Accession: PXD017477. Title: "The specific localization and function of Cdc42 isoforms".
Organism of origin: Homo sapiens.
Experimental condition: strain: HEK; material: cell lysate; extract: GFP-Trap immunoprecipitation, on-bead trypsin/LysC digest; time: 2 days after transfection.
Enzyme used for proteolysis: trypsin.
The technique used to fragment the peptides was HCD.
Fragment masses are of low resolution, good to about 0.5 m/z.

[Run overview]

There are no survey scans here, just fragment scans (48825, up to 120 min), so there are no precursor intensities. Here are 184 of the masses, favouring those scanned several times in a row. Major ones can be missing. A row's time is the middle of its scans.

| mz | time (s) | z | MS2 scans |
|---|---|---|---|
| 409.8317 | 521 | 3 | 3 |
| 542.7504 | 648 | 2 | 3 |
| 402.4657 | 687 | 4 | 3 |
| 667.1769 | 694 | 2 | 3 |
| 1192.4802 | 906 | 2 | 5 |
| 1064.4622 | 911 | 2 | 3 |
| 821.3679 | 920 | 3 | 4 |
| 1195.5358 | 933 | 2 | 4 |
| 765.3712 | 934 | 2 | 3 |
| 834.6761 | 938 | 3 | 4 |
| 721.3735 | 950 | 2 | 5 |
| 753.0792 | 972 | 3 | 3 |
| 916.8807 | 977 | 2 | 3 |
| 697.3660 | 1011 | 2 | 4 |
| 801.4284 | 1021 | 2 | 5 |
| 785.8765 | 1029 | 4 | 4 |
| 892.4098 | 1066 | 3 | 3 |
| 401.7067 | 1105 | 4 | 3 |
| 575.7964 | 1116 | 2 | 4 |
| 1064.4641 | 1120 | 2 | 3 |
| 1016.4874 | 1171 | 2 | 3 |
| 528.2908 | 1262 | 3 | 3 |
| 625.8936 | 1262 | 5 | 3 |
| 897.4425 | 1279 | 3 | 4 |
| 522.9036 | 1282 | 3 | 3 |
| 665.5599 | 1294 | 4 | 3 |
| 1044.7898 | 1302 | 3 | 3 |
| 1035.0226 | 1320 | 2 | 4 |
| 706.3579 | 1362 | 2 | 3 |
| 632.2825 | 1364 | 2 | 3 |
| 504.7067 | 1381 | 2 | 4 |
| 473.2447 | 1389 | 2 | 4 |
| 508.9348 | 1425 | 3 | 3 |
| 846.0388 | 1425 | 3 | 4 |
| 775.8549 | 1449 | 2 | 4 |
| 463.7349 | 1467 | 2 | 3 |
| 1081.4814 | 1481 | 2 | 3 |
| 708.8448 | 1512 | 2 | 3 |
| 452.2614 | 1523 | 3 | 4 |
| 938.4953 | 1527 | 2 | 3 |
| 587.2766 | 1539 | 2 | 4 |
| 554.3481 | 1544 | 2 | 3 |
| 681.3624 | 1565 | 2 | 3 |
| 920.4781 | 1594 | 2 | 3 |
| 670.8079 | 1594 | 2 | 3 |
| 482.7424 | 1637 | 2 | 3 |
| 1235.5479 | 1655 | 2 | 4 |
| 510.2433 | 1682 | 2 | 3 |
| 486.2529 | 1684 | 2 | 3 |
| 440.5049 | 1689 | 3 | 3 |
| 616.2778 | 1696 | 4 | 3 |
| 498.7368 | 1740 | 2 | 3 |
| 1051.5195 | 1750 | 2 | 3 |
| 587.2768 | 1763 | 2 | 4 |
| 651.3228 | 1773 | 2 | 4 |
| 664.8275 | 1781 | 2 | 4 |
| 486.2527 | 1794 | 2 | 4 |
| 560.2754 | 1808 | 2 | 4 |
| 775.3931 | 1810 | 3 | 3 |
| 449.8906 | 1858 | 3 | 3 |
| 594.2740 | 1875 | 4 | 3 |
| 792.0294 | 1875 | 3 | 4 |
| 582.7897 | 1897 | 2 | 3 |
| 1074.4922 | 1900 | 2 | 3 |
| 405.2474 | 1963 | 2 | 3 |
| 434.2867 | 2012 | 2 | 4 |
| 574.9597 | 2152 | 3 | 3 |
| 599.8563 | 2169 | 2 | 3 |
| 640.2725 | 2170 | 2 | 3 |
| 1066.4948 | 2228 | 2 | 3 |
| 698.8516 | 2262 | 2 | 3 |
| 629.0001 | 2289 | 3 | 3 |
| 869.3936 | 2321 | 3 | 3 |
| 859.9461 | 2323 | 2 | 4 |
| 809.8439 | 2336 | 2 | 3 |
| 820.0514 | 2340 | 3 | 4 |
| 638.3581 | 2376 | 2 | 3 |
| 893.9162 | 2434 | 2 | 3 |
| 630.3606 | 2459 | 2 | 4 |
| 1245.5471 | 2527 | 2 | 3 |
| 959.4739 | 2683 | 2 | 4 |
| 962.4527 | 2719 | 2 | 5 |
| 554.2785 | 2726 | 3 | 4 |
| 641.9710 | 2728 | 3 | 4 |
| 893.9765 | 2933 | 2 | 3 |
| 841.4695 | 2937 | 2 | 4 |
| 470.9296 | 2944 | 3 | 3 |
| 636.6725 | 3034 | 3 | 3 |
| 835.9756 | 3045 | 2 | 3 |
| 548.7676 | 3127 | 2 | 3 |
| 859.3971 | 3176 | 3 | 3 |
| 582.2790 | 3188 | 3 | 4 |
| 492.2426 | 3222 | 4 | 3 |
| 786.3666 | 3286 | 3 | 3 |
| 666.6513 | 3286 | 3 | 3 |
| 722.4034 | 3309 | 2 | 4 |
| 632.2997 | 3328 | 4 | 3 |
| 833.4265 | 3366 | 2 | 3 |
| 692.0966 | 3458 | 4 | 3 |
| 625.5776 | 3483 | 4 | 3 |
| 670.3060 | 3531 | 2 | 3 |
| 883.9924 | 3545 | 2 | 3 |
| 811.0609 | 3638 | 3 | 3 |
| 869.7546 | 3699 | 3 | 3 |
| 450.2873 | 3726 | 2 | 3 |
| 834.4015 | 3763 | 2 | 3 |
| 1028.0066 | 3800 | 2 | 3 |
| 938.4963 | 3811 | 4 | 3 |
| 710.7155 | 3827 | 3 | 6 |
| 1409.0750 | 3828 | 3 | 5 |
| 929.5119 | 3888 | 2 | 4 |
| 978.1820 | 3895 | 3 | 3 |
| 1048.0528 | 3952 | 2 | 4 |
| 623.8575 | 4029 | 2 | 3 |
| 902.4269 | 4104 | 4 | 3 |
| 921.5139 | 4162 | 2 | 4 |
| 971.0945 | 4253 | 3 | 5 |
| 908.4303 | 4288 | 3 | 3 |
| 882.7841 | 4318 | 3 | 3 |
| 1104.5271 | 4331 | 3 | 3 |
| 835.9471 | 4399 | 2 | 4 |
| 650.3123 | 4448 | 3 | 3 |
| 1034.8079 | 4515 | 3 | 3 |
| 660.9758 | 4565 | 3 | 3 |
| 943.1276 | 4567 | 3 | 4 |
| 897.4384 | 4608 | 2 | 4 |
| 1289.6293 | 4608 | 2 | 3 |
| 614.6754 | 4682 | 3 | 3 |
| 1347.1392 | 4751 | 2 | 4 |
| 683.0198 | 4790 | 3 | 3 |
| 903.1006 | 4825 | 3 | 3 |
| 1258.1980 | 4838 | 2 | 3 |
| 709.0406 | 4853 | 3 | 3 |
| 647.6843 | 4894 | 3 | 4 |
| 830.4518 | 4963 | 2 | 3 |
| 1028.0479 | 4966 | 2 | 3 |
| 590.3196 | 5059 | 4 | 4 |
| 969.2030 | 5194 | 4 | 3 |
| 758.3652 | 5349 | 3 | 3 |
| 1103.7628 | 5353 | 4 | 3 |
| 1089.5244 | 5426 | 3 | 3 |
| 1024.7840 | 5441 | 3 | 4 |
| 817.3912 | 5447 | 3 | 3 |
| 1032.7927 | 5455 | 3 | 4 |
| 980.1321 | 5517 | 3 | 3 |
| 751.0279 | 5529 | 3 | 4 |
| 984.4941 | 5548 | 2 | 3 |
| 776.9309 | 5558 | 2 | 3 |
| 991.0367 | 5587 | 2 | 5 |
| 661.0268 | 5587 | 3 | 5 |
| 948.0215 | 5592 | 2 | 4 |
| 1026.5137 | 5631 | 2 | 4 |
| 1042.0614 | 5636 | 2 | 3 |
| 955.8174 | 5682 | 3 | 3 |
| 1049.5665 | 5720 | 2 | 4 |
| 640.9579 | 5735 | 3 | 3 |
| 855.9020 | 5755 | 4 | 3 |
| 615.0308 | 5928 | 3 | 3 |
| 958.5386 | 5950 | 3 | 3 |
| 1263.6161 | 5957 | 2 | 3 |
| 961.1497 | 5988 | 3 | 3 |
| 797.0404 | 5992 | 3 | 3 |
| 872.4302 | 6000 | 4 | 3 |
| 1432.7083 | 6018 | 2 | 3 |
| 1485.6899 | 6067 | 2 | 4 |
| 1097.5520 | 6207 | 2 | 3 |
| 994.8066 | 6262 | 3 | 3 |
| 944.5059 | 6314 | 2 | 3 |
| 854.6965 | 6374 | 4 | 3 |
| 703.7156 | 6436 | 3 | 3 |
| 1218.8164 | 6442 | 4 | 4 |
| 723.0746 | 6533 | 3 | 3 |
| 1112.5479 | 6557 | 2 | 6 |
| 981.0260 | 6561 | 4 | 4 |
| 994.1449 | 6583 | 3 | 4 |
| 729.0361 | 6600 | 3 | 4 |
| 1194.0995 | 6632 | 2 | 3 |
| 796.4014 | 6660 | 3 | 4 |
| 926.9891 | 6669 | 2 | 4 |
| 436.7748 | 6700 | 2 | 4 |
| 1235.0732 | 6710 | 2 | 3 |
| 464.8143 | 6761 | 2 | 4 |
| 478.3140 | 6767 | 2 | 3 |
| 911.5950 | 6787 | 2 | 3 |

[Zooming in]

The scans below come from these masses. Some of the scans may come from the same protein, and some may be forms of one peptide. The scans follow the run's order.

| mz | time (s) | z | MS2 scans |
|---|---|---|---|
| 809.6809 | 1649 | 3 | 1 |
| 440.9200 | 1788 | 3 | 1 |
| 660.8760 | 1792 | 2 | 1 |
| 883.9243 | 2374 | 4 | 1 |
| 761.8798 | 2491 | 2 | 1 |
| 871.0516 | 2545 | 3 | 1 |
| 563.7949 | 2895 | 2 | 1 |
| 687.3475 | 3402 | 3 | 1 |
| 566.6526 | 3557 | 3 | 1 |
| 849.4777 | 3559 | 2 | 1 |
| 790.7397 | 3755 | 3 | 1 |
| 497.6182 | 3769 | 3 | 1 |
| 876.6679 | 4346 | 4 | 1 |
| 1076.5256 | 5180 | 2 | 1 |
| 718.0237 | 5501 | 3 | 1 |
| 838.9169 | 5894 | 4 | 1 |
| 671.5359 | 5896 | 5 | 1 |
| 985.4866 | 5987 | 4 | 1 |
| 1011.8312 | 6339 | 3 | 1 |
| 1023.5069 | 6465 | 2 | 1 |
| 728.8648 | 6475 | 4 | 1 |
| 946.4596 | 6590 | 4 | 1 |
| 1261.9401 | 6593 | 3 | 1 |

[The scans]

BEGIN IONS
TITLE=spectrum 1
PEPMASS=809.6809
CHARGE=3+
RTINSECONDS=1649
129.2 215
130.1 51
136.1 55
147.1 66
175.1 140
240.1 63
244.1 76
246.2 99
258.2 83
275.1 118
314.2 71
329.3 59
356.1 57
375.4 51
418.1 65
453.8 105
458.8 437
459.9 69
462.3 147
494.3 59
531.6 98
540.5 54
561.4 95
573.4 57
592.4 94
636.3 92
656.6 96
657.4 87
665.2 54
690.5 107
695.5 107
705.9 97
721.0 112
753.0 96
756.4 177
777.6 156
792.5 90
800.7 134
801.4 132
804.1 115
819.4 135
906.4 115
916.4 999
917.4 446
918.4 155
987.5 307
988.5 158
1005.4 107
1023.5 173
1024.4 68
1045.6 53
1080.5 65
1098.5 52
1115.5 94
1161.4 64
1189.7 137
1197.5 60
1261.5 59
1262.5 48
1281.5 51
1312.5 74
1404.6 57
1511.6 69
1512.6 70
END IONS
Best hit: HHSWSDSSVGCEQAPEEVSEAR
Estimated confidence: 90%
From: Midasin (MDN1, Q9NU22)
Ion assignments:
| m/z | ion |
|---|---|
| 175.1 | y1 +R |
| 246.2 | y2 +A |
| 462.3 | y4 +SE |
| 561.4 | y5 +V |
| 690.5 | y6 +E |
| 819.4 | y7 +E |
| 916.4 | y8 +P |
| 458.8 | y8^2 |
| 987.5 | y9 +A |
| 494.3 | y9^2 |
| 1115.5 | y10 +Q |
| 1404.6 | y13 +GCE |
| 275.1 | b2 +HH |
| 1023.5 | b9 |
| 1080.5 | b10 +G |
| 592.4 | b11^2 +C |
| 1312.5 | b12 +E |
| 721.0 | b13^2 +Q |
| 1511.6 | b14 +A |
| 756.4 | b14^2 |
| 801.4 | y7-H2O |
| 1098.5 | y10-NH3 |
| 906.4 | b8-H2O |
| 1005.4 | b9-H2O |
| 917.4 | y8 M+1 |
| 988.5 | y9 M+1 |
| 1024.4 | b9 M+1 |
| 1512.6 | b14 M+1 |

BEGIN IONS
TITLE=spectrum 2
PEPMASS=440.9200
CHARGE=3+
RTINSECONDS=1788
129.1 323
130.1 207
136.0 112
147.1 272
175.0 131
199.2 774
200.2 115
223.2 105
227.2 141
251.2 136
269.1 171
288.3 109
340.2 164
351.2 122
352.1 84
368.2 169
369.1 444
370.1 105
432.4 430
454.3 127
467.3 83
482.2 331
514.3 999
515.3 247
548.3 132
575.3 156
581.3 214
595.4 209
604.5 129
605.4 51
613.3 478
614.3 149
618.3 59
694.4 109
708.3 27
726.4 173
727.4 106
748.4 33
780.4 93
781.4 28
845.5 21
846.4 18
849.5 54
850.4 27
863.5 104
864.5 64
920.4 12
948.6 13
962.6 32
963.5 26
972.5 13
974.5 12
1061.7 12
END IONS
Best hit: LICQHIVPGNVK
Estimated confidence: 90%
From: Midasin (MDN1, Q9NU22)
Ion assignments:
| m/z | ion |
|---|---|
| 147.1 | y1 +K |
| 514.3 | y5 |
| 613.3 | y6 +V |
| 726.4 | y7 +I |
| 863.5 | y8 +H |
| 432.4 | y8^2 |
| 548.3 | y10^2 +CQ |
| 604.5 | y11^2 +I |
| 227.2 | b2 +LI |
| 595.4 | b5 +CQH |
| 708.3 | b6 +I |
| 129.1 | y1-H2O |
| 845.5 | y8-H2O |
| 199.2 | a2 |
| 515.3 | y5 M+1 |
| 614.3 | y6 M+1 |
| 727.4 | y7 M+1 |
| 864.5 | y8 M+1 |

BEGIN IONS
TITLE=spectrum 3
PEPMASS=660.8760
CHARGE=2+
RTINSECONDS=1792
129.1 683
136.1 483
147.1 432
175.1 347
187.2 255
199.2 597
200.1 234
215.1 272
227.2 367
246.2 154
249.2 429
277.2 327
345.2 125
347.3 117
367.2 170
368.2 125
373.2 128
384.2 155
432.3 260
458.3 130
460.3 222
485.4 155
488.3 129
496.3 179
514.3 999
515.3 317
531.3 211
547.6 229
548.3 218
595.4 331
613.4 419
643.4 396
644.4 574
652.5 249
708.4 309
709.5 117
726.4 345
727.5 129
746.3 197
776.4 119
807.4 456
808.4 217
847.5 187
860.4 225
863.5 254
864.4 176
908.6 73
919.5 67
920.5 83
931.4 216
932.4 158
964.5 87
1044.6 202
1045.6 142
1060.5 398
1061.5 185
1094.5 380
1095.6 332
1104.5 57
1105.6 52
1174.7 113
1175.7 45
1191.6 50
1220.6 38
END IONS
Same neutral mass as scan 2, in a different charge state and at about the same time. Recurring here: scan 2's b5, b6, y1, y5, y6, y7, y8 and y8^2.
Best hit: LICQHIVPGNVK
Estimated confidence: 90%
From: Midasin (MDN1, Q9NU22)
Ion assignments:
| m/z | ion |
|---|---|
| 147.1 | y1 +K |
| 246.2 | y2 +V |
| 514.3 | y5 +PGN |
| 613.4 | y6 +V |
| 726.4 | y7 +I |
| 863.5 | y8 +H |
| 432.3 | y8^2 |
| 1094.5 | y10 +CQ |
| 227.2 | b2 +LI |
| 458.3 | b4 +CQ |
| 595.4 | b5 +H |
| 708.4 | b6 +I |
| 807.4 | b7 +V |
| 1174.7 | b11 |
| 129.1 | y1-H2O |
| 199.2 | a2 |
| 496.3 | y5-H2O or y9^2 |
| 515.3 | y5 M+1 |
| 727.5 | y7 M+1 |
| 808.4 | b7 M+1 |
| 864.4 | y8 M+1 |
| 1095.6 | y10 M+1 |
| 1175.7 | b11 M+1 |

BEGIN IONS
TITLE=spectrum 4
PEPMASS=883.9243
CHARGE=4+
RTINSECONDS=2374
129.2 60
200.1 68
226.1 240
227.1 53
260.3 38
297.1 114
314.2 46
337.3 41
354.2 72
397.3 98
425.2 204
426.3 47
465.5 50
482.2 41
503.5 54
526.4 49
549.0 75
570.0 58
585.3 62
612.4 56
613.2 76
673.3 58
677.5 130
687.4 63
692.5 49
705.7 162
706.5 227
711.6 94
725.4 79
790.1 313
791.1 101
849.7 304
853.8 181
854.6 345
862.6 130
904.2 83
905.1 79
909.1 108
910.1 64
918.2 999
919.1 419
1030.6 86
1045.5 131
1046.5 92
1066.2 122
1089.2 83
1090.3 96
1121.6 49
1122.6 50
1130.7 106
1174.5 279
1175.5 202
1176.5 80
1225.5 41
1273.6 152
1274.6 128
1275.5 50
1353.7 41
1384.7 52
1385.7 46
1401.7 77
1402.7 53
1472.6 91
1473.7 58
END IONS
Best hit: LRTVDTDSHAEQGPAQQPQAQVEDADAFEHIK selected as M+1
Estimated confidence: 85%
From: Midasin (MDN1, Q9NU22)
Ion assignments:
| m/z | ion |
|---|---|
| 260.3 | y2 +IK |
| 397.3 | y3 +H |
| 526.4 | y4 +E |
| 673.3 | y5 +F |
| 337.3 | y5^2 |
| 1045.5 | y9 |
| 1174.5 | y10 +E |
| 1273.6 | y11 +V |
| 1401.7 | y12 +Q |
| 1472.6 | y13 +A |
| 849.7 | y15^2 +PQ |
| 1090.3 | y20^2 |
| 585.3 | b5 |
| 549.0 | b10^2 |
| 1225.5 | b11 +E |
| 1353.7 | b12 +Q |
| 677.5 | b12^2 |
| 790.1 | b15^2 +GPA |
| 853.8 | b16^2 +Q |
| 918.2 | b17^2 +Q |
| 1030.6 | b19^2 +PQ |
| 1066.2 | b20^2 +A |
| 129.2 | y1-H2O |
| 1384.7 | y12-NH3 |
| 354.2 | b3-NH3 |
| 909.1 | b17-H2O^2 |
| 1046.5 | y9 M+1 |
| 1175.5 | y10 M+1 |
| 1274.6 | y11 M+1 |
| 1402.7 | y12 M+1 |
| 1473.7 | y13 M+1 |

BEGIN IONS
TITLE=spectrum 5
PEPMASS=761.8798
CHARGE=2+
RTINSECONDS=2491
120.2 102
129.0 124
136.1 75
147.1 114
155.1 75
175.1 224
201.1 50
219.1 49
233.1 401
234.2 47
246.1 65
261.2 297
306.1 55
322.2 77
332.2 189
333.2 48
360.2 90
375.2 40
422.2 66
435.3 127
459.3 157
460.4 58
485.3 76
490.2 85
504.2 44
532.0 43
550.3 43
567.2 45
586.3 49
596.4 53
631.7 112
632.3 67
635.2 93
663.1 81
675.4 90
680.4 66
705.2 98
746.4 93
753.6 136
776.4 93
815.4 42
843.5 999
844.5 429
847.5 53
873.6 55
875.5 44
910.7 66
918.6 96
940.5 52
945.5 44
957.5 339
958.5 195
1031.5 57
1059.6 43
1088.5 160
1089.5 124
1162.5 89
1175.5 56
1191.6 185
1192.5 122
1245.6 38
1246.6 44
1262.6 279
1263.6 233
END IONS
Best hit: LFACMNPATDVGKR
Estimated confidence: 90%
From: Midasin (MDN1, Q9NU22)
Ion assignments:
| m/z | ion |
|---|---|
| 175.1 | y1 +R |
| 360.2 | y3 +GK |
| 459.3 | y4 +V |
| 675.4 | y6 +TD |
| 746.4 | y7 +A |
| 843.5 | y8 +P |
| 422.2 | y8^2 |
| 957.5 | y9 +N |
| 1088.5 | y10 +M |
| 1191.6 | y11 +C |
| 596.4 | y11^2 |
| 1262.6 | y12 +A |
| 631.7 | y12^2 |
| 261.2 | b2 +LF |
| 332.2 | b3 +A |
| 435.3 | b4 +C |
| 680.4 | b6 +MN |
| 940.5 | y9-NH3 |
| 1245.6 | y12-NH3 |
| 233.1 | a2 |
| 120.2 | imm(F) |
| 460.4 | y4 M+1 |
| 844.5 | y8 M+1 |
| 958.5 | y9 M+1 |
| 1089.5 | y10 M+1 |
| 1192.5 | y11 M+1 |
| 1263.6 | y12 M+1 |

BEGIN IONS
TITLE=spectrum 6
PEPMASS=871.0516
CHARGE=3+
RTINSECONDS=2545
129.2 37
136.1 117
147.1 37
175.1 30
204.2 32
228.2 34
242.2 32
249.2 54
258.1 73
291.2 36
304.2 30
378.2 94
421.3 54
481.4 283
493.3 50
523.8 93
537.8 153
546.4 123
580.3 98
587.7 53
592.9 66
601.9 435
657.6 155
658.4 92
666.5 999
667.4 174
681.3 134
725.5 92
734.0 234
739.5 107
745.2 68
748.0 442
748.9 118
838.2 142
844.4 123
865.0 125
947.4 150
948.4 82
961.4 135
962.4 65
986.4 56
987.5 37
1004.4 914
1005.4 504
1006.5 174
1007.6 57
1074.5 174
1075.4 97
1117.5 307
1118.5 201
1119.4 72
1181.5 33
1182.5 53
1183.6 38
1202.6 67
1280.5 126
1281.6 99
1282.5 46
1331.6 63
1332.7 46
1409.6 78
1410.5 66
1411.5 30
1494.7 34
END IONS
Best hit: INNHEHTDIQEYIGCYTSDSSGK
Estimated confidence: 90%
From: Midasin (MDN1, Q9NU22)
Ion assignments:
| m/z | ion |
|---|---|
| 147.1 | y1 +K |
| 204.2 | y2 +G |
| 291.2 | y3 +S |
| 378.2 | y4 +S |
| 493.3 | y5 +D |
| 580.3 | y6 +S |
| 681.3 | y7 +T |
| 844.4 | y8 +Y |
| 947.4 | y9 +C |
| 1004.4 | y10 +G |
| 1280.5 | y12 +YI |
| 1409.6 | y13 +E |
| 228.2 | b2 +IN |
| 745.2 | b6 |
| 961.4 | b8 +TD |
| 481.4 | b8^2 |
| 1074.5 | b9 +I |
| 537.8 | b9^2 |
| 1202.6 | b10 +Q |
| 601.9 | b10^2 |
| 1331.6 | b11 +E |
| 666.5 | b11^2 |
| 1494.7 | b12 +Y |
| 748.0 | b12^2 |
| 986.4 | y10-H2O |
| 657.6 | b11-H2O^2 or b11-NH3^2 |
| 1117.5 | y11 or b19^2 |
| 865.0 | p-H2O^3 |
| 136.1 | imm(Y) |
| 948.4 | y9 M+1 |
| 962.4 | b8 M+1 |
| 987.5 | y10-H2O M+1 |
| 1005.4 | y10 M+1 |
| 1075.4 | b9 M+1 |
| 1281.6 | y12 M+1 |
| 1332.7 | b11 M+1 |
| 1410.5 | y13 M+1 |

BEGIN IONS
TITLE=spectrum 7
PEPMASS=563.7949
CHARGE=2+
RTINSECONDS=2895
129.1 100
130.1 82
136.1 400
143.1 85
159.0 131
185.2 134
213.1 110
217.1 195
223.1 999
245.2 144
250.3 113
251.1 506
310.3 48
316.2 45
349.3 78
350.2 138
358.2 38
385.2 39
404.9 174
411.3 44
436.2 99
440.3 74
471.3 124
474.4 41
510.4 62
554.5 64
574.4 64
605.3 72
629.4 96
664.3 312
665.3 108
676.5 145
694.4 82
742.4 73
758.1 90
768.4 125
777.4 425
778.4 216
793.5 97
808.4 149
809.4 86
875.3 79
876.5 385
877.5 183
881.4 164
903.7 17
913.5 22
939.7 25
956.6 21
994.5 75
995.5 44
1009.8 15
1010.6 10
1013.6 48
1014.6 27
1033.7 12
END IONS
Best hit: SYVLVESVCK
Estimated confidence: 90%
From: Midasin (MDN1, Q9NU22)
Ion assignments:
| m/z | ion |
|---|---|
| 250.3 | y2 +CK |
| 349.3 | y3 +V |
| 436.2 | y4 +S |
| 664.3 | y6 +VE |
| 777.4 | y7 +L |
| 876.5 | y8 +V |
| 251.1 | b2 +SY |
| 350.2 | b3 +V |
| 778.4 | b7 |
| 877.5 | b8 +V |
| 129.1 | y1-H2O |
| 223.1 | a2 |
| 136.1 | imm(Y) |
| 665.3 | y6 M+1 |

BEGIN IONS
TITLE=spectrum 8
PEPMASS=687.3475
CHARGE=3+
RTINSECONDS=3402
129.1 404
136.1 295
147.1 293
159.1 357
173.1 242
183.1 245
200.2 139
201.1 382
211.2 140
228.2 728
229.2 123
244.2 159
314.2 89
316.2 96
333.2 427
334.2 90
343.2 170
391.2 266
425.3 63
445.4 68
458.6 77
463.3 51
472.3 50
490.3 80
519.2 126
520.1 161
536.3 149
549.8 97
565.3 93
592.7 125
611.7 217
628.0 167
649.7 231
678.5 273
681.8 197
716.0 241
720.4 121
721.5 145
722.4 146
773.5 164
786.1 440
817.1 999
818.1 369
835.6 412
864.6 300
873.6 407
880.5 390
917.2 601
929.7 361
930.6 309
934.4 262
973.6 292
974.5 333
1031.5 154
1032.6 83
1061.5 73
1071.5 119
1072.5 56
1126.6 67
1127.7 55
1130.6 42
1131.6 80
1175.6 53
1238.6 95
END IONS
Best hit: LNYVKEELHQLQCEWK
Estimated confidence: 90%
From: Midasin (MDN1, Q9NU22)
Ion assignments:
| m/z | ion |
|---|---|
| 147.1 | y1 +K |
| 333.2 | y2 +W |
| 565.3 | y4 +CE |
| 934.4 | y7 +QLQ |
| 1071.5 | y8 +H |
| 536.3 | y8^2 |
| 592.7 | y9^2 +L |
| 786.1 | y12^2 +KEE |
| 835.6 | y13^2 +V |
| 917.2 | y14^2 +Y |
| 611.7 | y14^3 |
| 649.7 | y15^3 +N |
| 228.2 | b2 +LN |
| 391.2 | b3 +Y |
| 490.3 | b4 +V |
| 1126.6 | b9 |
| 628.0 | b10^2 +Q |
| 864.6 | b14^2 |
| 129.1 | y1-H2O |
| 316.2 | y2-NH3 |
| 211.2 | b2-NH3 |
| 472.3 | b4-H2O |
| 200.2 | a2 |
| 136.1 | imm(Y) |
| 159.1 | imm(W) |
| 1072.5 | y8 M+1 |
| 1127.7 | b9 M+1 |

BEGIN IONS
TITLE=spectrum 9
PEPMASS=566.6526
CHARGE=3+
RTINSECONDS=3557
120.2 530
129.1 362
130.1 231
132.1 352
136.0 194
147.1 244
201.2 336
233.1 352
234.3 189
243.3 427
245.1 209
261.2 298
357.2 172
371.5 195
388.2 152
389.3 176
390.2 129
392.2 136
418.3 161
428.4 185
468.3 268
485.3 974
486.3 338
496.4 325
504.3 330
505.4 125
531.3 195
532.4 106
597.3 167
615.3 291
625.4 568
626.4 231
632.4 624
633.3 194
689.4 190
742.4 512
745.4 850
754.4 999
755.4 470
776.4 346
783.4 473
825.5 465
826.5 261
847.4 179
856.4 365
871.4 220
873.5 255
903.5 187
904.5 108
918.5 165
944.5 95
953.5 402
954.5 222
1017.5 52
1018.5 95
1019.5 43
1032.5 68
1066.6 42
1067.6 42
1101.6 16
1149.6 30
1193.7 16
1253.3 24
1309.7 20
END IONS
Best hit: LRLLEEAQLQDLEK
Estimated confidence: 99%
From: Midasin (MDN1, Q9NU22)
Ion assignments:
| m/z | ion |
|---|---|
| 147.1 | y1 +K |
| 389.3 | y3 +LE |
| 504.3 | y4 +D |
| 632.4 | y5 +Q |
| 745.4 | y6 +L |
| 873.5 | y7 +Q |
| 944.5 | y8 +A |
| 496.4 | b4 |
| 625.4 | b5 +E |
| 754.4 | b6 +E |
| 825.5 | b7 +A |
| 953.5 | b8 +Q |
| 1066.6 | b9 +L |
| 1309.7 | b11 +QD |
| 776.4 | b13^2 +LE |
| 129.1 | y1-H2O |
| 615.3 | y5-NH3 |
| 428.4 | y7-H2O^2 |
| 468.3 | b8-H2O^2 or a4 |
| 505.4 | y4 M+1 |
| 626.4 | b5 M+1 |
| 633.3 | y5 M+1 |
| 755.4 | b6 M+1 |
| 826.5 | b7 M+1 |
| 954.5 | b8 M+1 |

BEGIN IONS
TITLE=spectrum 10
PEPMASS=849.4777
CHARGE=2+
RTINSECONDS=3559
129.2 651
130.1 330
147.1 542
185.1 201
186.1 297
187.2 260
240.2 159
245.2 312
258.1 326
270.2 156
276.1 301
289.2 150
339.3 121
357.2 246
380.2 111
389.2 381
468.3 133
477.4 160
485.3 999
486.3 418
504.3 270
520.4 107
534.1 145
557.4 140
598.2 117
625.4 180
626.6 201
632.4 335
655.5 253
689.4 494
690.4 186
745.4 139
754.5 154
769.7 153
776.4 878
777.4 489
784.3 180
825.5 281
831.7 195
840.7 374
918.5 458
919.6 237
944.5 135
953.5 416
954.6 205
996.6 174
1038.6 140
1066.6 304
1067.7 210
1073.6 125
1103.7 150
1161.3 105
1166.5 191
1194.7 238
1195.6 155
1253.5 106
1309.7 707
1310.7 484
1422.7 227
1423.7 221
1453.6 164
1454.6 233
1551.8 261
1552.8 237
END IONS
The same neutral mass as scan 9, in a different charge state and at about the same time. The peaks in common include that scan's b11, b13^2, y1, y3, y4, y5, y6 and y8.
Best hit: LRLLEEAQLQDLEK
Estimated confidence: 99%
From: Midasin (MDN1, Q9NU22)
Ion assignments:
| m/z | ion |
|---|---|
| 147.1 | y1 +K |
| 276.1 | y2 +E |
| 389.2 | y3 +L |
| 504.3 | y4 +D |
| 632.4 | y5 +Q |
| 745.4 | y6 +L |
| 944.5 | y8 +AQ |
| 1073.6 | y9 +E |
| 270.2 | b2 +LR |
| 625.4 | b5 +LLE |
| 754.5 | b6 +E |
| 825.5 | b7 +A |
| 953.5 | b8 +Q |
| 477.4 | b8^2 |
| 1066.6 | b9 +L |
| 1194.7 | b10 +Q |
| 1309.7 | b11 +D |
| 655.5 | b11^2 |
| 1422.7 | b12 +L |
| 1551.8 | b13 +E |
| 776.4 | b13^2 |
| 129.2 | y1-H2O |
| 258.1 | y2-H2O |
| 1038.6 | a9 |
| 468.3 | a4 or b8-H2O^2 |
| 840.7 | p-H2O^2 |
| 954.6 | b8 M+1 |
| 1067.7 | b9 M+1 |
| 1195.6 | b10 M+1 |
| 1310.7 | b11 M+1 |
| 1423.7 | b12 M+1 |
| 1552.8 | b13 M+1 |

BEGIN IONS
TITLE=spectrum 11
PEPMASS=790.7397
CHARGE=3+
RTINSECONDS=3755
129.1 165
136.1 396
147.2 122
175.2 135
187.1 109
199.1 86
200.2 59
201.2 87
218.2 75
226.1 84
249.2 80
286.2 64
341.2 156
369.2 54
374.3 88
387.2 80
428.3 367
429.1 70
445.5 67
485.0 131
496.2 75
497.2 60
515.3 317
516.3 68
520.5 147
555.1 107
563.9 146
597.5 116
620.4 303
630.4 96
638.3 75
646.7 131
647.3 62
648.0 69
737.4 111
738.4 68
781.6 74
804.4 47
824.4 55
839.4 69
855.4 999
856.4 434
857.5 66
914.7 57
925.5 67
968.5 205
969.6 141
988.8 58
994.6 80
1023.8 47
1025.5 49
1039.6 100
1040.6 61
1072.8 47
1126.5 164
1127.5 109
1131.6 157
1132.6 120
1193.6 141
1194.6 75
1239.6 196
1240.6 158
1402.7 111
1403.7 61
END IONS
Best hit: TWHAQISTSNLYLPQDPTVAK
Estimated confidence: 99%
From: Serine/threonine-protein kinase PAK 6 (PAK6, Q9NQU5)
Ion assignments:
| m/z | ion |
|---|---|
| 147.2 | y1 +K |
| 218.2 | y2 +A |
| 515.3 | y5 +PTV |
| 630.4 | y6 +D |
| 855.4 | y8 +PQ |
| 428.3 | y8^2 |
| 968.5 | y9 +L |
| 485.0 | y9^2 |
| 1131.6 | y10 +Y |
| 496.2 | b4 |
| 737.4 | b6 +QI |
| 369.2 | b6^2 |
| 824.4 | b7 +S |
| 925.5 | b8 +T |
| 1126.5 | b10 +SN |
| 563.9 | b10^2 |
| 1239.6 | b11 +L |
| 620.4 | b11^2 |
| 1402.7 | b12 +Y |
| 129.1 | y1-H2O |
| 136.1 | imm(Y) |
| 516.3 | y5 M+1 |
| 738.4 | b6 M+1 |
| 856.4 | y8 M+1 |
| 969.6 | y9 M+1 |
| 1127.5 | b10 M+1 |
| 1132.6 | y10 M+1 |
| 1240.6 | b11 M+1 |
| 1403.7 | b12 M+1 |

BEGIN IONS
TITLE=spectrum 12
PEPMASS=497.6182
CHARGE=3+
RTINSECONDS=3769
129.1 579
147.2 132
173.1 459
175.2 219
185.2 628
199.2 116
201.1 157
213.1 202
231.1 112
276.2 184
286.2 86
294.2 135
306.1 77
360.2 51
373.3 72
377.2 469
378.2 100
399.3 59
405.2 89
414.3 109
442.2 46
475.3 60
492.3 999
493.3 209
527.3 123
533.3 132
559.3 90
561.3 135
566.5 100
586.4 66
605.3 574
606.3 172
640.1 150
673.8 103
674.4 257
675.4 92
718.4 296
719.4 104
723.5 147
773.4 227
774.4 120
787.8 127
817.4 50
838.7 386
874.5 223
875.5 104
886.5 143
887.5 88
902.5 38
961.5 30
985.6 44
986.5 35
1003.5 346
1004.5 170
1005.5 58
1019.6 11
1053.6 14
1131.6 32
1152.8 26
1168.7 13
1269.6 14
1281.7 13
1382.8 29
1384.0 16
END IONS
Best hit: LVFKEGVLIDAMR
Estimated confidence: 99%
From: Midasin (MDN1, Q9NU22)
Ion assignments:
| m/z | ion |
|---|---|
| 175.2 | y1 +R |
| 306.1 | y2 +M |
| 377.2 | y3 +A |
| 492.3 | y4 +D |
| 605.3 | y5 +I |
| 718.4 | y6 +L |
| 817.4 | y7 +V |
| 874.5 | y8 +G |
| 1003.5 | y9 +E |
| 1131.6 | y10 +K |
| 566.5 | y10^2 |
| 640.1 | y11^2 +F |
| 213.1 | b2 +LV |
| 674.4 | b6 |
| 773.4 | b7 +V |
| 886.5 | b8 +L |
| 475.3 | y4-NH3 |
| 985.6 | y9-H2O |
| 1168.7 | b11-NH3 |
| 185.2 | a2 |
| 378.2 | y3 M+1 |
| 493.3 | y4 M+1 |
| 606.3 | y5 M+1 |
| 675.4 | b6 M+1 |
| 719.4 | y6 M+1 |
| 774.4 | b7 M+1 |
| 875.5 | y8 M+1 |
| 887.5 | b8 M+1 |
| 1004.5 | y9 M+1 |

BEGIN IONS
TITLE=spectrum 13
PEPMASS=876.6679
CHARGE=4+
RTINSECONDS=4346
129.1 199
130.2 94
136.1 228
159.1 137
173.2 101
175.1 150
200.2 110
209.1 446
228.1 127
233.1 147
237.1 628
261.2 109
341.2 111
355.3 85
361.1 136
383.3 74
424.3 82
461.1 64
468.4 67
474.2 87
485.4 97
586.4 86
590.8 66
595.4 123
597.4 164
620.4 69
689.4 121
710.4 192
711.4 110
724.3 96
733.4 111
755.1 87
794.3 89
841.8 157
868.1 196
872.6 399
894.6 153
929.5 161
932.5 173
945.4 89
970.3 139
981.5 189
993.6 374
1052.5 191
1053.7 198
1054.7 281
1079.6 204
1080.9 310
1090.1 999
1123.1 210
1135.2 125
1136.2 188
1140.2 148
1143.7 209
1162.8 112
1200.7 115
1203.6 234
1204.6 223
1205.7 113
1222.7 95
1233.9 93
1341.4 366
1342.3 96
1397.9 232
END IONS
Best hit: HVCQEIISEWDEQERIAQEKAEQESGLYR
Estimated confidence: 90%
From: Midasin (MDN1, Q9NU22)
Ion assignments:
| m/z | ion |
|---|---|
| 175.1 | y1 +R |
| 595.4 | y5 |
| 724.3 | y6 +E |
| 981.5 | y8 +EQ |
| 1052.5 | y9 +A |
| 590.8 | y10^2 +K |
| 755.1 | y13^2 +AQE |
| 1140.2 | y19^2 |
| 1341.4 | y22^2 +SEW |
| 894.6 | y22^3 |
| 1397.9 | y23^2 +I |
| 1090.1 | y27^3 |
| 1123.1 | y28^3 +V |
| 237.1 | b2 +HV |
| 468.4 | b4 +CQ |
| 597.4 | b5 +E |
| 710.4 | b6 +I |
| 1162.8 | b19^2 |
| 209.1 | a2 |
| 136.1 | imm(Y) |
| 159.1 | imm(W) |
| 711.4 | b6 M+1 |

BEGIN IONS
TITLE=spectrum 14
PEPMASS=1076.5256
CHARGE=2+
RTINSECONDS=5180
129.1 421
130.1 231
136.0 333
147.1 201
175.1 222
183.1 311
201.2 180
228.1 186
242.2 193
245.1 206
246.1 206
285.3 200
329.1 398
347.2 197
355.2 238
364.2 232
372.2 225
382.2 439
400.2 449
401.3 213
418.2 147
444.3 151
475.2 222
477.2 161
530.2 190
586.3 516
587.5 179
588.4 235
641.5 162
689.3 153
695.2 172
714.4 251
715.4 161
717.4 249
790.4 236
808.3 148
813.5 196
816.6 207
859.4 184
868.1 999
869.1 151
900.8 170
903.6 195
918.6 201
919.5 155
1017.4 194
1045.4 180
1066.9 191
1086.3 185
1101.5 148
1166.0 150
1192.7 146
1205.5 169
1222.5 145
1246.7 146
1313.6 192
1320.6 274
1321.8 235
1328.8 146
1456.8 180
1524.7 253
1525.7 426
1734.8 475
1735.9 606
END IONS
Best hit: SGTTAPLGFDEMEVEIQTVK
Estimated confidence: 99%
From: Midasin (MDN1, Q9NU22)
Ion assignments:
| m/z | ion |
|---|---|
| 147.1 | y1 +K |
| 347.2 | y3 +TV |
| 475.2 | y4 +Q |
| 588.4 | y5 +I |
| 717.4 | y6 +E |
| 816.6 | y7 +V |
| 1205.5 | y10 +EME |
| 1320.6 | y11 +D |
| 1524.7 | y13 +GF |
| 1734.8 | y15 +PL |
| 868.1 | y15^2 |
| 903.6 | y16^2 +A |
| 418.2 | b5 |
| 129.1 | y1-H2O |
| 228.1 | b3-H2O |
| 329.1 | b4-H2O |
| 400.2 | b5-H2O |
| 246.1 | b3 or y2 |
| 1321.8 | y11 M+1 |
| 1735.9 | y15 M+1 |

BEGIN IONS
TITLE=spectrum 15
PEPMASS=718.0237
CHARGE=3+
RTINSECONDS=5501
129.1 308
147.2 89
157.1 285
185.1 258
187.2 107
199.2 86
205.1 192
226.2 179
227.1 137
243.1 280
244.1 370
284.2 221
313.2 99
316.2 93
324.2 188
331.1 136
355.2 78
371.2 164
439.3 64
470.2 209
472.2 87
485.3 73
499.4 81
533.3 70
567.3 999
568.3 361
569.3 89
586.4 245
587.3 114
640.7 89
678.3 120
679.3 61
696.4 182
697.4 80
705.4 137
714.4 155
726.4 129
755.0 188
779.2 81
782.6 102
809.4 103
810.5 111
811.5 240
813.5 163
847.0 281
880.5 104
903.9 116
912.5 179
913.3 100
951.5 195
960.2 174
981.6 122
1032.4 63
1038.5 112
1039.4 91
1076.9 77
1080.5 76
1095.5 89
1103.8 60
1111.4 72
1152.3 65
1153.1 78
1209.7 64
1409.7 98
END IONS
Best hit: D(-18.01)SQM(+15.99)ALVESLEYVRGEISK
Estimated confidence: 55%
Lower-ranked matches: DS(-18.01)QM(+15.99)ALVESLEYVRGEISK (confidence 35%)
From: Midasin (MDN1, Q9NU22)
Ion assignments (first sequence):
| m/z | ion |
|---|---|
| 147.2 | y1 +K |
| 533.3 | y5 |
| 951.5 | y8 +YVR |
| 1080.5 | y9 +E |
| 640.7 | y11^2 +SL |
| 1409.7 | y12 +E |
| 705.4 | y12^2 |
| 755.0 | y13^2 +V |
| 811.5 | y14^2 +L |
| 847.0 | y15^2 +A |
| 185.1 | b2 +D(-18.01)S |
| 313.2 | b3 +Q |
| 810.5 | b14^2 |
| 960.2 | b17^2 +GEI |
| 129.1 | y1-H2O |
| 696.4 | y12-H2O^2 |
| 157.1 | a2 or b3^2 |

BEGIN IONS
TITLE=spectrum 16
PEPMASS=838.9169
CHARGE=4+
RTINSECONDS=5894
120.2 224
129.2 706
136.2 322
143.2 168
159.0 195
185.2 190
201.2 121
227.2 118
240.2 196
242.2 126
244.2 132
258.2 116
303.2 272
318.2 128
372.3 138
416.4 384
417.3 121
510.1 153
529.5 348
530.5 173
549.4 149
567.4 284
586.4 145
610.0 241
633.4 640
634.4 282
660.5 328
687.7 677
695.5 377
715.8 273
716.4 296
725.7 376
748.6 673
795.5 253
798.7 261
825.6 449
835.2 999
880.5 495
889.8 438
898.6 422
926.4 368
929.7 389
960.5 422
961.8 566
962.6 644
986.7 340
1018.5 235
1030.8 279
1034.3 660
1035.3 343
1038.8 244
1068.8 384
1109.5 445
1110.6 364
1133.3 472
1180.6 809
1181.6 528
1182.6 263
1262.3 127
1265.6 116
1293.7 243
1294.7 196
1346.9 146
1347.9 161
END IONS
Best hit: YRLAEPTEKEYDWLQHLANDGYMLLAGR
Estimated confidence: 99%
From: Midasin (MDN1, Q9NU22)
Ion assignments:
| m/z | ion |
|---|---|
| 303.2 | y3 +AGR |
| 416.4 | y4 +L |
| 529.5 | y5 +L |
| 660.5 | y6 +M |
| 880.5 | y8 +GY |
| 1109.5 | y10 +ND |
| 1180.6 | y11 +A |
| 1293.7 | y12 +L |
| 929.7 | y16^2 |
| 1068.8 | y18^2 +YD |
| 1133.3 | y19^2 +E |
| 798.7 | y20^3 +K |
| 633.4 | b5 |
| 960.5 | b8 +PTE |
| 748.6 | b12^2 |
| 961.8 | b15^2 +WLQ |
| 1030.8 | b16^2 +H |
| 687.7 | b16^3 |
| 1265.6 | b21^2 |
| 136.2 | imm(Y) |
| 159.0 | imm(W) |
| 417.3 | y4 M+1 |
| 634.4 | b5 M+1 |
| 1110.6 | y10 M+1 |
| 1181.6 | y11 M+1 |
| 1294.7 | y12 M+1 |

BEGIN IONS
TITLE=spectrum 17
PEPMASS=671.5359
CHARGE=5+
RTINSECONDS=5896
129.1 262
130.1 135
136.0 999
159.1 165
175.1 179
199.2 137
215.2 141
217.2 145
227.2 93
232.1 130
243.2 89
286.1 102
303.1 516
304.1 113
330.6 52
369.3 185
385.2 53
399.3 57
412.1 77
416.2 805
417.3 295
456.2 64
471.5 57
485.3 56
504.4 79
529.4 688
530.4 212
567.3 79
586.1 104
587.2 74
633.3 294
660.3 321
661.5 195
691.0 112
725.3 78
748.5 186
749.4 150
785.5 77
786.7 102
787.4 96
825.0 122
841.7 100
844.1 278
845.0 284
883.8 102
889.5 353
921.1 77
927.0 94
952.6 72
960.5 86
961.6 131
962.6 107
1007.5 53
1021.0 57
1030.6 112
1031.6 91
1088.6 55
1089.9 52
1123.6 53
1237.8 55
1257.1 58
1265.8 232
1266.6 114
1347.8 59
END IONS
Best hit: YRLAEPTEKEYDWLQHLANDGYMLLAGR selected as M+1
Estimated confidence: 95%
From: Midasin (MDN1, Q9NU22)
Ion assignments:
| m/z | ion |
|---|---|
| 175.1 | y1 +R |
| 232.1 | y2 +G |
| 303.1 | y3 +A |
| 416.2 | y4 +L |
| 529.4 | y5 +L |
| 660.3 | y6 +M |
| 330.6 | y6^2 |
| 217.2 | b3^2 +YRL |
| 504.4 | b4 +A |
| 633.3 | b5 +E |
| 960.5 | b8 +PTE |
| 1088.6 | b9 +K |
| 691.0 | b11^2 +EY |
| 748.5 | b12^2 +D |
| 1030.6 | b16^2 |
| 786.7 | b19^3 +LAN |
| 825.0 | b20^3 +D |
| 1265.8 | b21^2 +G |
| 844.1 | b21^3 |
| 286.1 | y3-NH3 |
| 841.7 | b13^2 or y21^3 |
| 136.0 | imm(Y) |
| 159.1 | imm(W) |
| 417.3 | y4 M+1 |
| 530.4 | y5 M+1 |

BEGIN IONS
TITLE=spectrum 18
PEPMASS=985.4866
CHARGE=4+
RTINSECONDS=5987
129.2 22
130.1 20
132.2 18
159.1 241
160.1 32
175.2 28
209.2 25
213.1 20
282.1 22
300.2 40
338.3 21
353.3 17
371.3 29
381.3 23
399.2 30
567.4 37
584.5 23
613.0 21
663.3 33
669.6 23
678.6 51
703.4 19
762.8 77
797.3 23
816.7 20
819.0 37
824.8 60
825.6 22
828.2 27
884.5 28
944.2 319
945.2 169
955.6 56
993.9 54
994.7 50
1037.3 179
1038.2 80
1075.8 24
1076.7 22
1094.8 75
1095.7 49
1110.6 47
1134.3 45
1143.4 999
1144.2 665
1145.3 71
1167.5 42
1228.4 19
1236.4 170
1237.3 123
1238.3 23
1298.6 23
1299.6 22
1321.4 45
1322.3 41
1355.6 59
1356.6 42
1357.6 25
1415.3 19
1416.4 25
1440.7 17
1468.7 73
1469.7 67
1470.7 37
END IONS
Best hit: AHETWGDSILGMGLWPDSVPSALFATEDSHLSTVRR
Estimated confidence: 99%
From: Midasin (MDN1, Q9NU22)
Ion assignments:
| m/z | ion |
|---|---|
| 175.2 | y1 +R |
| 955.6 | y8 |
| 1037.3 | y19^2 |
| 1094.8 | y20^2 +D |
| 1143.4 | y21^2 +P |
| 1236.4 | y22^2 +W |
| 1321.4 | y24^2 +GL |
| 209.2 | b2 +AH |
| 338.3 | b3 +E |
| 797.3 | b7 |
| 399.2 | b7^2 |
| 884.5 | b8 +S |
| 1110.6 | b10 +IL |
| 1167.5 | b11 +G |
| 584.5 | b11^2 |
| 1298.6 | b12 +M |
| 1355.6 | b13 +G |
| 1468.7 | b14 +L |
| 944.2 | y17^2 or y26^3 |
| 159.1 | imm(W) |
| 1299.6 | b12 M+1 |
| 1356.6 | b13 M+1 |
| 1469.7 | b14 M+1 |

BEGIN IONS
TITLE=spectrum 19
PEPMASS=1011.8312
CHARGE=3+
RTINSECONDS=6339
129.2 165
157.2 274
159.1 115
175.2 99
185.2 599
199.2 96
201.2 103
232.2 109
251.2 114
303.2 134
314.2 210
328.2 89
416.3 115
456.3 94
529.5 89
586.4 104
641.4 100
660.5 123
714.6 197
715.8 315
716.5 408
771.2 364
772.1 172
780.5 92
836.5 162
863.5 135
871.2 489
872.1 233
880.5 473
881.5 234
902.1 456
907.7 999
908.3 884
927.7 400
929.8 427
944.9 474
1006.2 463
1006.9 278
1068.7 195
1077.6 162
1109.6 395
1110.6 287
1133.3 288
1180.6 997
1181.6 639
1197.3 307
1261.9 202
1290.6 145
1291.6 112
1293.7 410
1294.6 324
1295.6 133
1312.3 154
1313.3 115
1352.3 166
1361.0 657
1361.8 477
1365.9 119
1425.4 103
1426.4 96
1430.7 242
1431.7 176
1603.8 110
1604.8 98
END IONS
Against scan 16, this peptide measures about 319.17 Da lighter. The peaks in common include scan 16's y5, y6, y8, y10, y11, y12, y16^2 and y19^2. Shifted by that mass, divided by the ion's charge: scan 16's b5 to 314.2 (b3 here), b8 to 641.4 (b6 here), b16^2 to 871.2 (b14^2 here).
Best hit: LAEPTEKEYDWLQHLANDGYMLLAGR
Estimated confidence: 99%
From: Midasin (MDN1, Q9NU22)
Ion assignments:
| m/z | ion |
|---|---|
| 175.2 | y1 +R |
| 232.2 | y2 +G |
| 303.2 | y3 +A |
| 416.3 | y4 +L |
| 529.5 | y5 +L |
| 660.5 | y6 +M |
| 880.5 | y8 +GY |
| 1109.6 | y10 +ND |
| 1180.6 | y11 +A |
| 1293.7 | y12 +L |
| 1430.7 | y13 +H |
| 715.8 | y13^2 |
| 836.5 | y15^2 +LQ |
| 929.8 | y16^2 +W |
| 1133.3 | y19^2 +EYD |
| 1197.3 | y20^2 +K |
| 1261.9 | y21^2 +E |
| 1312.3 | y22^2 +T |
| 1361.0 | y23^2 +P |
| 907.7 | y23^3 |
| 1425.4 | y24^2 +E |
| 185.2 | b2 +LA |
| 314.2 | b3 +E |
| 641.4 | b6 +PTE |
| 1603.8 | b13 |
| 871.2 | b14^2 +H |
| 927.7 | b15^2 +L |
| 1077.6 | b18^2 +AND |
| 863.5 | y8-NH3 |
| 157.2 | a2 or y1-H2O |
| 1068.7 | y18^2 or b18-H2O^2 |
| 1006.2 | p-H2O^3 |
| 159.1 | imm(W) |
| 881.5 | y8 M+1 |
| 1110.6 | y10 M+1 |
| 1181.6 | y11 M+1 |
| 1294.6 | y12 M+1 |
| 1431.7 | y13 M+1 |
| 1604.8 | b13 M+1 |

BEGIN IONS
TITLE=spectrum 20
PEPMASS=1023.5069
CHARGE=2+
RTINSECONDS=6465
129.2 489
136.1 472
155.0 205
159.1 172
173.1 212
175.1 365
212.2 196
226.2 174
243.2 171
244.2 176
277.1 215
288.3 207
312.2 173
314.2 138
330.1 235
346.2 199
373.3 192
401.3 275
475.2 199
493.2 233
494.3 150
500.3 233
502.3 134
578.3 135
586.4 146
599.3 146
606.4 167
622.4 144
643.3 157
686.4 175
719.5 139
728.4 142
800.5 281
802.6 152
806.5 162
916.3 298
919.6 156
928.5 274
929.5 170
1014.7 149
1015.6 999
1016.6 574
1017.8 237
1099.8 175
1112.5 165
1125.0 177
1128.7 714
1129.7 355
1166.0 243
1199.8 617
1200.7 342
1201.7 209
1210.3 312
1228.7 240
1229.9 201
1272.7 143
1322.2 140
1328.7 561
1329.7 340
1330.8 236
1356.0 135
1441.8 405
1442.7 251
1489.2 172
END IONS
Best hit: none found

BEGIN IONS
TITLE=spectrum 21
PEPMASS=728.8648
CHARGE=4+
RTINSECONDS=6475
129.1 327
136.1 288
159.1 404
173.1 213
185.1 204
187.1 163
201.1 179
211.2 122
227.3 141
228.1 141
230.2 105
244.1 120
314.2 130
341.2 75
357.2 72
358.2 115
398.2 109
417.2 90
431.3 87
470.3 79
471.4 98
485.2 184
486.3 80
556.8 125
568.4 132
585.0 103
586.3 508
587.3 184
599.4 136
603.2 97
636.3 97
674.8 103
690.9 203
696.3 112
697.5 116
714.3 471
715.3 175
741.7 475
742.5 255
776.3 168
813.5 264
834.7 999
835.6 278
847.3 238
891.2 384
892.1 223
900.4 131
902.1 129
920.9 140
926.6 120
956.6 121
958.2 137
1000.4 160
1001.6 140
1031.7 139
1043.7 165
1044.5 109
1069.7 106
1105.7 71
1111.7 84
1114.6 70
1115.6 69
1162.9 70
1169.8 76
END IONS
Best hit: TQQLQDISSMLWTNMAISSVAEFRR
Estimated confidence: 99%
From: Midasin (MDN1, Q9NU22)
Ion assignments:
| m/z | ion |
|---|---|
| 568.4 | y10^2 |
| 690.9 | y12^2 +NM |
| 741.7 | y13^2 +T |
| 834.7 | y14^2 +W |
| 556.8 | y14^3 |
| 891.2 | y15^2 +L |
| 956.6 | y16^2 +M |
| 1000.4 | y17^2 +S |
| 1043.7 | y18^2 +S |
| 230.2 | b2 +TQ |
| 358.2 | b3 +Q |
| 471.4 | b4 +L |
| 599.4 | b5 +Q |
| 714.3 | b6 +D |
| 314.2 | y2-NH3 |
| 341.2 | b3-NH3 |
| 1114.6 | b10-H2O |
| 696.3 | b6-H2O or y18^3 |
| 159.1 | imm(W) |
| 715.3 | b6 M+1 |

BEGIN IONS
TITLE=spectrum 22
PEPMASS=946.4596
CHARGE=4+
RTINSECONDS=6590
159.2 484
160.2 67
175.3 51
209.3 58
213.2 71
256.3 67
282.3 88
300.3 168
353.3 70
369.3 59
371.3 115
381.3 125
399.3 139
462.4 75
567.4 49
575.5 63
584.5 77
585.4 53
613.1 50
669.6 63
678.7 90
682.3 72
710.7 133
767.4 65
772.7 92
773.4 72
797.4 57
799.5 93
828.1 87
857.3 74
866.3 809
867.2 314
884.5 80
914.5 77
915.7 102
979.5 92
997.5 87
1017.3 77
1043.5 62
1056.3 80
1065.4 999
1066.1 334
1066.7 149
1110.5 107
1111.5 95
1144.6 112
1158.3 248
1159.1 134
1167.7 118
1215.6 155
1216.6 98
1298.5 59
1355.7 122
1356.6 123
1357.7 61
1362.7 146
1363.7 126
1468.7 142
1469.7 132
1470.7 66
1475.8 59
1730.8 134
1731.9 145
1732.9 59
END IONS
Compared with scan 18, the neutral mass is about 156.11 Da lighter. The peaks in common include that scan's b8, b10, b11, b11^2, b12, b13, b14 and y1. Moved by the same mass, divided by the ion's charge: that scan's y8 to 799.5 (y7 here), y21^2 to 1065.4 (y20^2 here), y22^2 to 1158.3 (y21^2 here).
Best hit: AHETWGDSILGMGLWPDSVPSALFATEDSHLSTVR
Estimated confidence: 99%
From: Midasin (MDN1, Q9NU22)
Ion assignments:
| m/z | ion |
|---|---|
| 175.3 | y1 +R |
| 462.4 | y4 +STV |
| 575.5 | y5 +L |
| 799.5 | y7 +SH |
| 914.5 | y8 +D |
| 1043.5 | y9 +E |
| 1144.6 | y10 +T |
| 1215.6 | y11 +A |
| 1362.7 | y12 +F |
| 1475.8 | y13 +L |
| 1730.8 | y16 +PSA |
| 915.7 | y17^2 +V |
| 1065.4 | y20^2 +PDS |
| 710.7 | y20^3 |
| 1158.3 | y21^2 +W |
| 772.7 | y21^3 |
| 209.3 | b2 +AH |
| 682.3 | b6 |
| 797.4 | b7 +D |
| 399.3 | b7^2 |
| 884.5 | b8 +S |
| 997.5 | b9 +I |
| 1110.5 | b10 +L |
| 1167.7 | b11 +G |
| 584.5 | b11^2 |
| 1298.5 | b12 +M |
| 1355.7 | b13 +G |
| 1468.7 | b14 +L |
| 828.1 | b15^2 +W |
| 256.3 | y2-H2O |
| 1066.7 | b20-H2O^2 |
| 866.3 | b8-H2O or y16^2 |
| 159.2 | imm(W) |
| 1111.5 | b10 M+1 |
| 1216.6 | y11 M+1 |
| 1356.6 | b13 M+1 |
| 1363.7 | y12 M+1 |
| 1469.7 | b14 M+1 |
| 1731.9 | y16 M+1 |

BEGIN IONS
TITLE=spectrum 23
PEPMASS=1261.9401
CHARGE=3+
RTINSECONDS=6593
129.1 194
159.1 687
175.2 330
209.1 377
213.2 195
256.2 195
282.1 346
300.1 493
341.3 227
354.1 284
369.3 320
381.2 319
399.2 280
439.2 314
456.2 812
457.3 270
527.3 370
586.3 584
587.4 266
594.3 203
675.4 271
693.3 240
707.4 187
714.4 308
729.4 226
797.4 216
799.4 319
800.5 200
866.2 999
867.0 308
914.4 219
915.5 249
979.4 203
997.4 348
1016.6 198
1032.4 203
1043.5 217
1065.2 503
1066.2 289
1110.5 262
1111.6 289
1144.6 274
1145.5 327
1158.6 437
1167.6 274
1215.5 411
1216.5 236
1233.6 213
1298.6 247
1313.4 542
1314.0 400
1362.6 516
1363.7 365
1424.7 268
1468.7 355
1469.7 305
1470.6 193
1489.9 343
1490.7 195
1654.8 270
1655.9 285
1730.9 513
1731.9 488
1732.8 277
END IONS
Best hit: AHETWGDSILGMGLWPDSVPSALFATEDSHLSTVR selected as M+1
Estimated confidence: 75%
From: Midasin (MDN1, Q9NU22), if the peptide is right
Ion assignments:
| m/z | ion |
|---|---|
| 175.2 | y1 +R |
| 799.4 | y7 |
| 914.4 | y8 +D |
| 1043.5 | y9 +E |
| 1144.6 | y10 +T |
| 1215.5 | y11 +A |
| 1362.6 | y12 +F |
| 1730.9 | y16 |
| 915.5 | y17^2 +V |
| 1016.6 | y19^2 +DS |
| 1065.2 | y20^2 +P |
| 209.1 | b2 +AH |
| 439.2 | b4 +ET |
| 797.4 | b7 +WGD |
| 399.2 | b7^2 |
| 997.4 | b9 +SI |
| 1110.5 | b10 +L |
| 1167.6 | b11 +G |
| 1298.6 | b12 +M |
| 1468.7 | b14 +GL |
| 1654.8 | b15 +W |
| 256.2 | y2-H2O |
| 979.4 | b9-H2O |
| 1145.5 | b22-H2O^2 |
| 159.1 | imm(W) |
| 800.5 | y7 M+1 |
| 1216.5 | y11 M+1 |
| 1363.7 | y12 M+1 |
| 1469.7 | b14 M+1 |
| 1655.9 | b15 M+1 |
| 1731.9 | y16 M+1 |

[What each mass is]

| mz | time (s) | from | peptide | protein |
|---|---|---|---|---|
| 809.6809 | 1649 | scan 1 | HHSWSDSSVGCEQAPEEVSEAR | MDN1 |
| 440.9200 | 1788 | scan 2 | LICQHIVPGNVK | MDN1 |
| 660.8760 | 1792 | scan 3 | LICQHIVPGNVK | MDN1 |
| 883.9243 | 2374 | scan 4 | LRTVDTDSHAEQGPAQQPQAQVEDADAFEHIK selected as M+1 | MDN1 |
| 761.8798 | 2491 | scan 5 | LFACMNPATDVGKR | MDN1 |
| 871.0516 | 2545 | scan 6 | INNHEHTDIQEYIGCYTSDSSGK | MDN1 |
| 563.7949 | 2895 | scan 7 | SYVLVESVCK | MDN1 |
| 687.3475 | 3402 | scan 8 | LNYVKEELHQLQCEWK | MDN1 |
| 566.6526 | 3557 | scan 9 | LRLLEEAQLQDLEK | MDN1 |
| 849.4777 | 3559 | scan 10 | LRLLEEAQLQDLEK | MDN1 |
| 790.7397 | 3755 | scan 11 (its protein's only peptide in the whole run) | TWHAQISTSNLYLPQDPTVAK | PAK6 (rests on one peptide) |
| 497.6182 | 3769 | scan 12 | LVFKEGVLIDAMR | MDN1 |
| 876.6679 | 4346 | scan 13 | HVCQEIISEWDEQERIAQEKAEQESGLYR | MDN1 |
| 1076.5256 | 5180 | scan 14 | SGTTAPLGFDEMEVEIQTVK | MDN1 |
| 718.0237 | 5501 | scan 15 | D(-18.01)SQM(+15.99)ALVESLEYVRGEISK (site uncertain) | MDN1 |
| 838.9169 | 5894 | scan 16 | YRLAEPTEKEYDWLQHLANDGYMLLAGR | MDN1 |
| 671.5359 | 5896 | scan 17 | YRLAEPTEKEYDWLQHLANDGYMLLAGR selected as M+1 | MDN1 |
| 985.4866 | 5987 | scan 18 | AHETWGDSILGMGLWPDSVPSALFATEDSHLSTVRR | MDN1 |
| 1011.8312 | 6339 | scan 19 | LAEPTEKEYDWLQHLANDGYMLLAGR | MDN1 |
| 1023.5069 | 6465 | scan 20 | unassigned | - |
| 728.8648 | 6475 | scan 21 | TQQLQDISSMLWTNMAISSVAEFRR | MDN1 |
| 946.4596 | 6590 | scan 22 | AHETWGDSILGMGLWPDSVPSALFATEDSHLSTVR | MDN1 |
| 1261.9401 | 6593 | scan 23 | AHETWGDSILGMGLWPDSVPSALFATEDSHLSTVR selected as M+1 (uncertain) | MDN1, if the peptide is right |

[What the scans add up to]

- Scans 1, 2, 3, 4, 5, 6, 7, 8, 9, 10, 12, 13, 14, 15, 16, 17, 18, 19, 21 and 22: 17 peptides of Midasin (MDN1, Q9NU22). These scans cover residues 220-233, 301-310, 511-532, 879-892, 1009-1020, 1108-1143, 1282-1309, 2421-2456, 3105-3129, 3251-3266, 3526-3554, 4454-4472, 5121-5152 and 5214-5233 of its 5596 residues. Scan 23 may belong here too.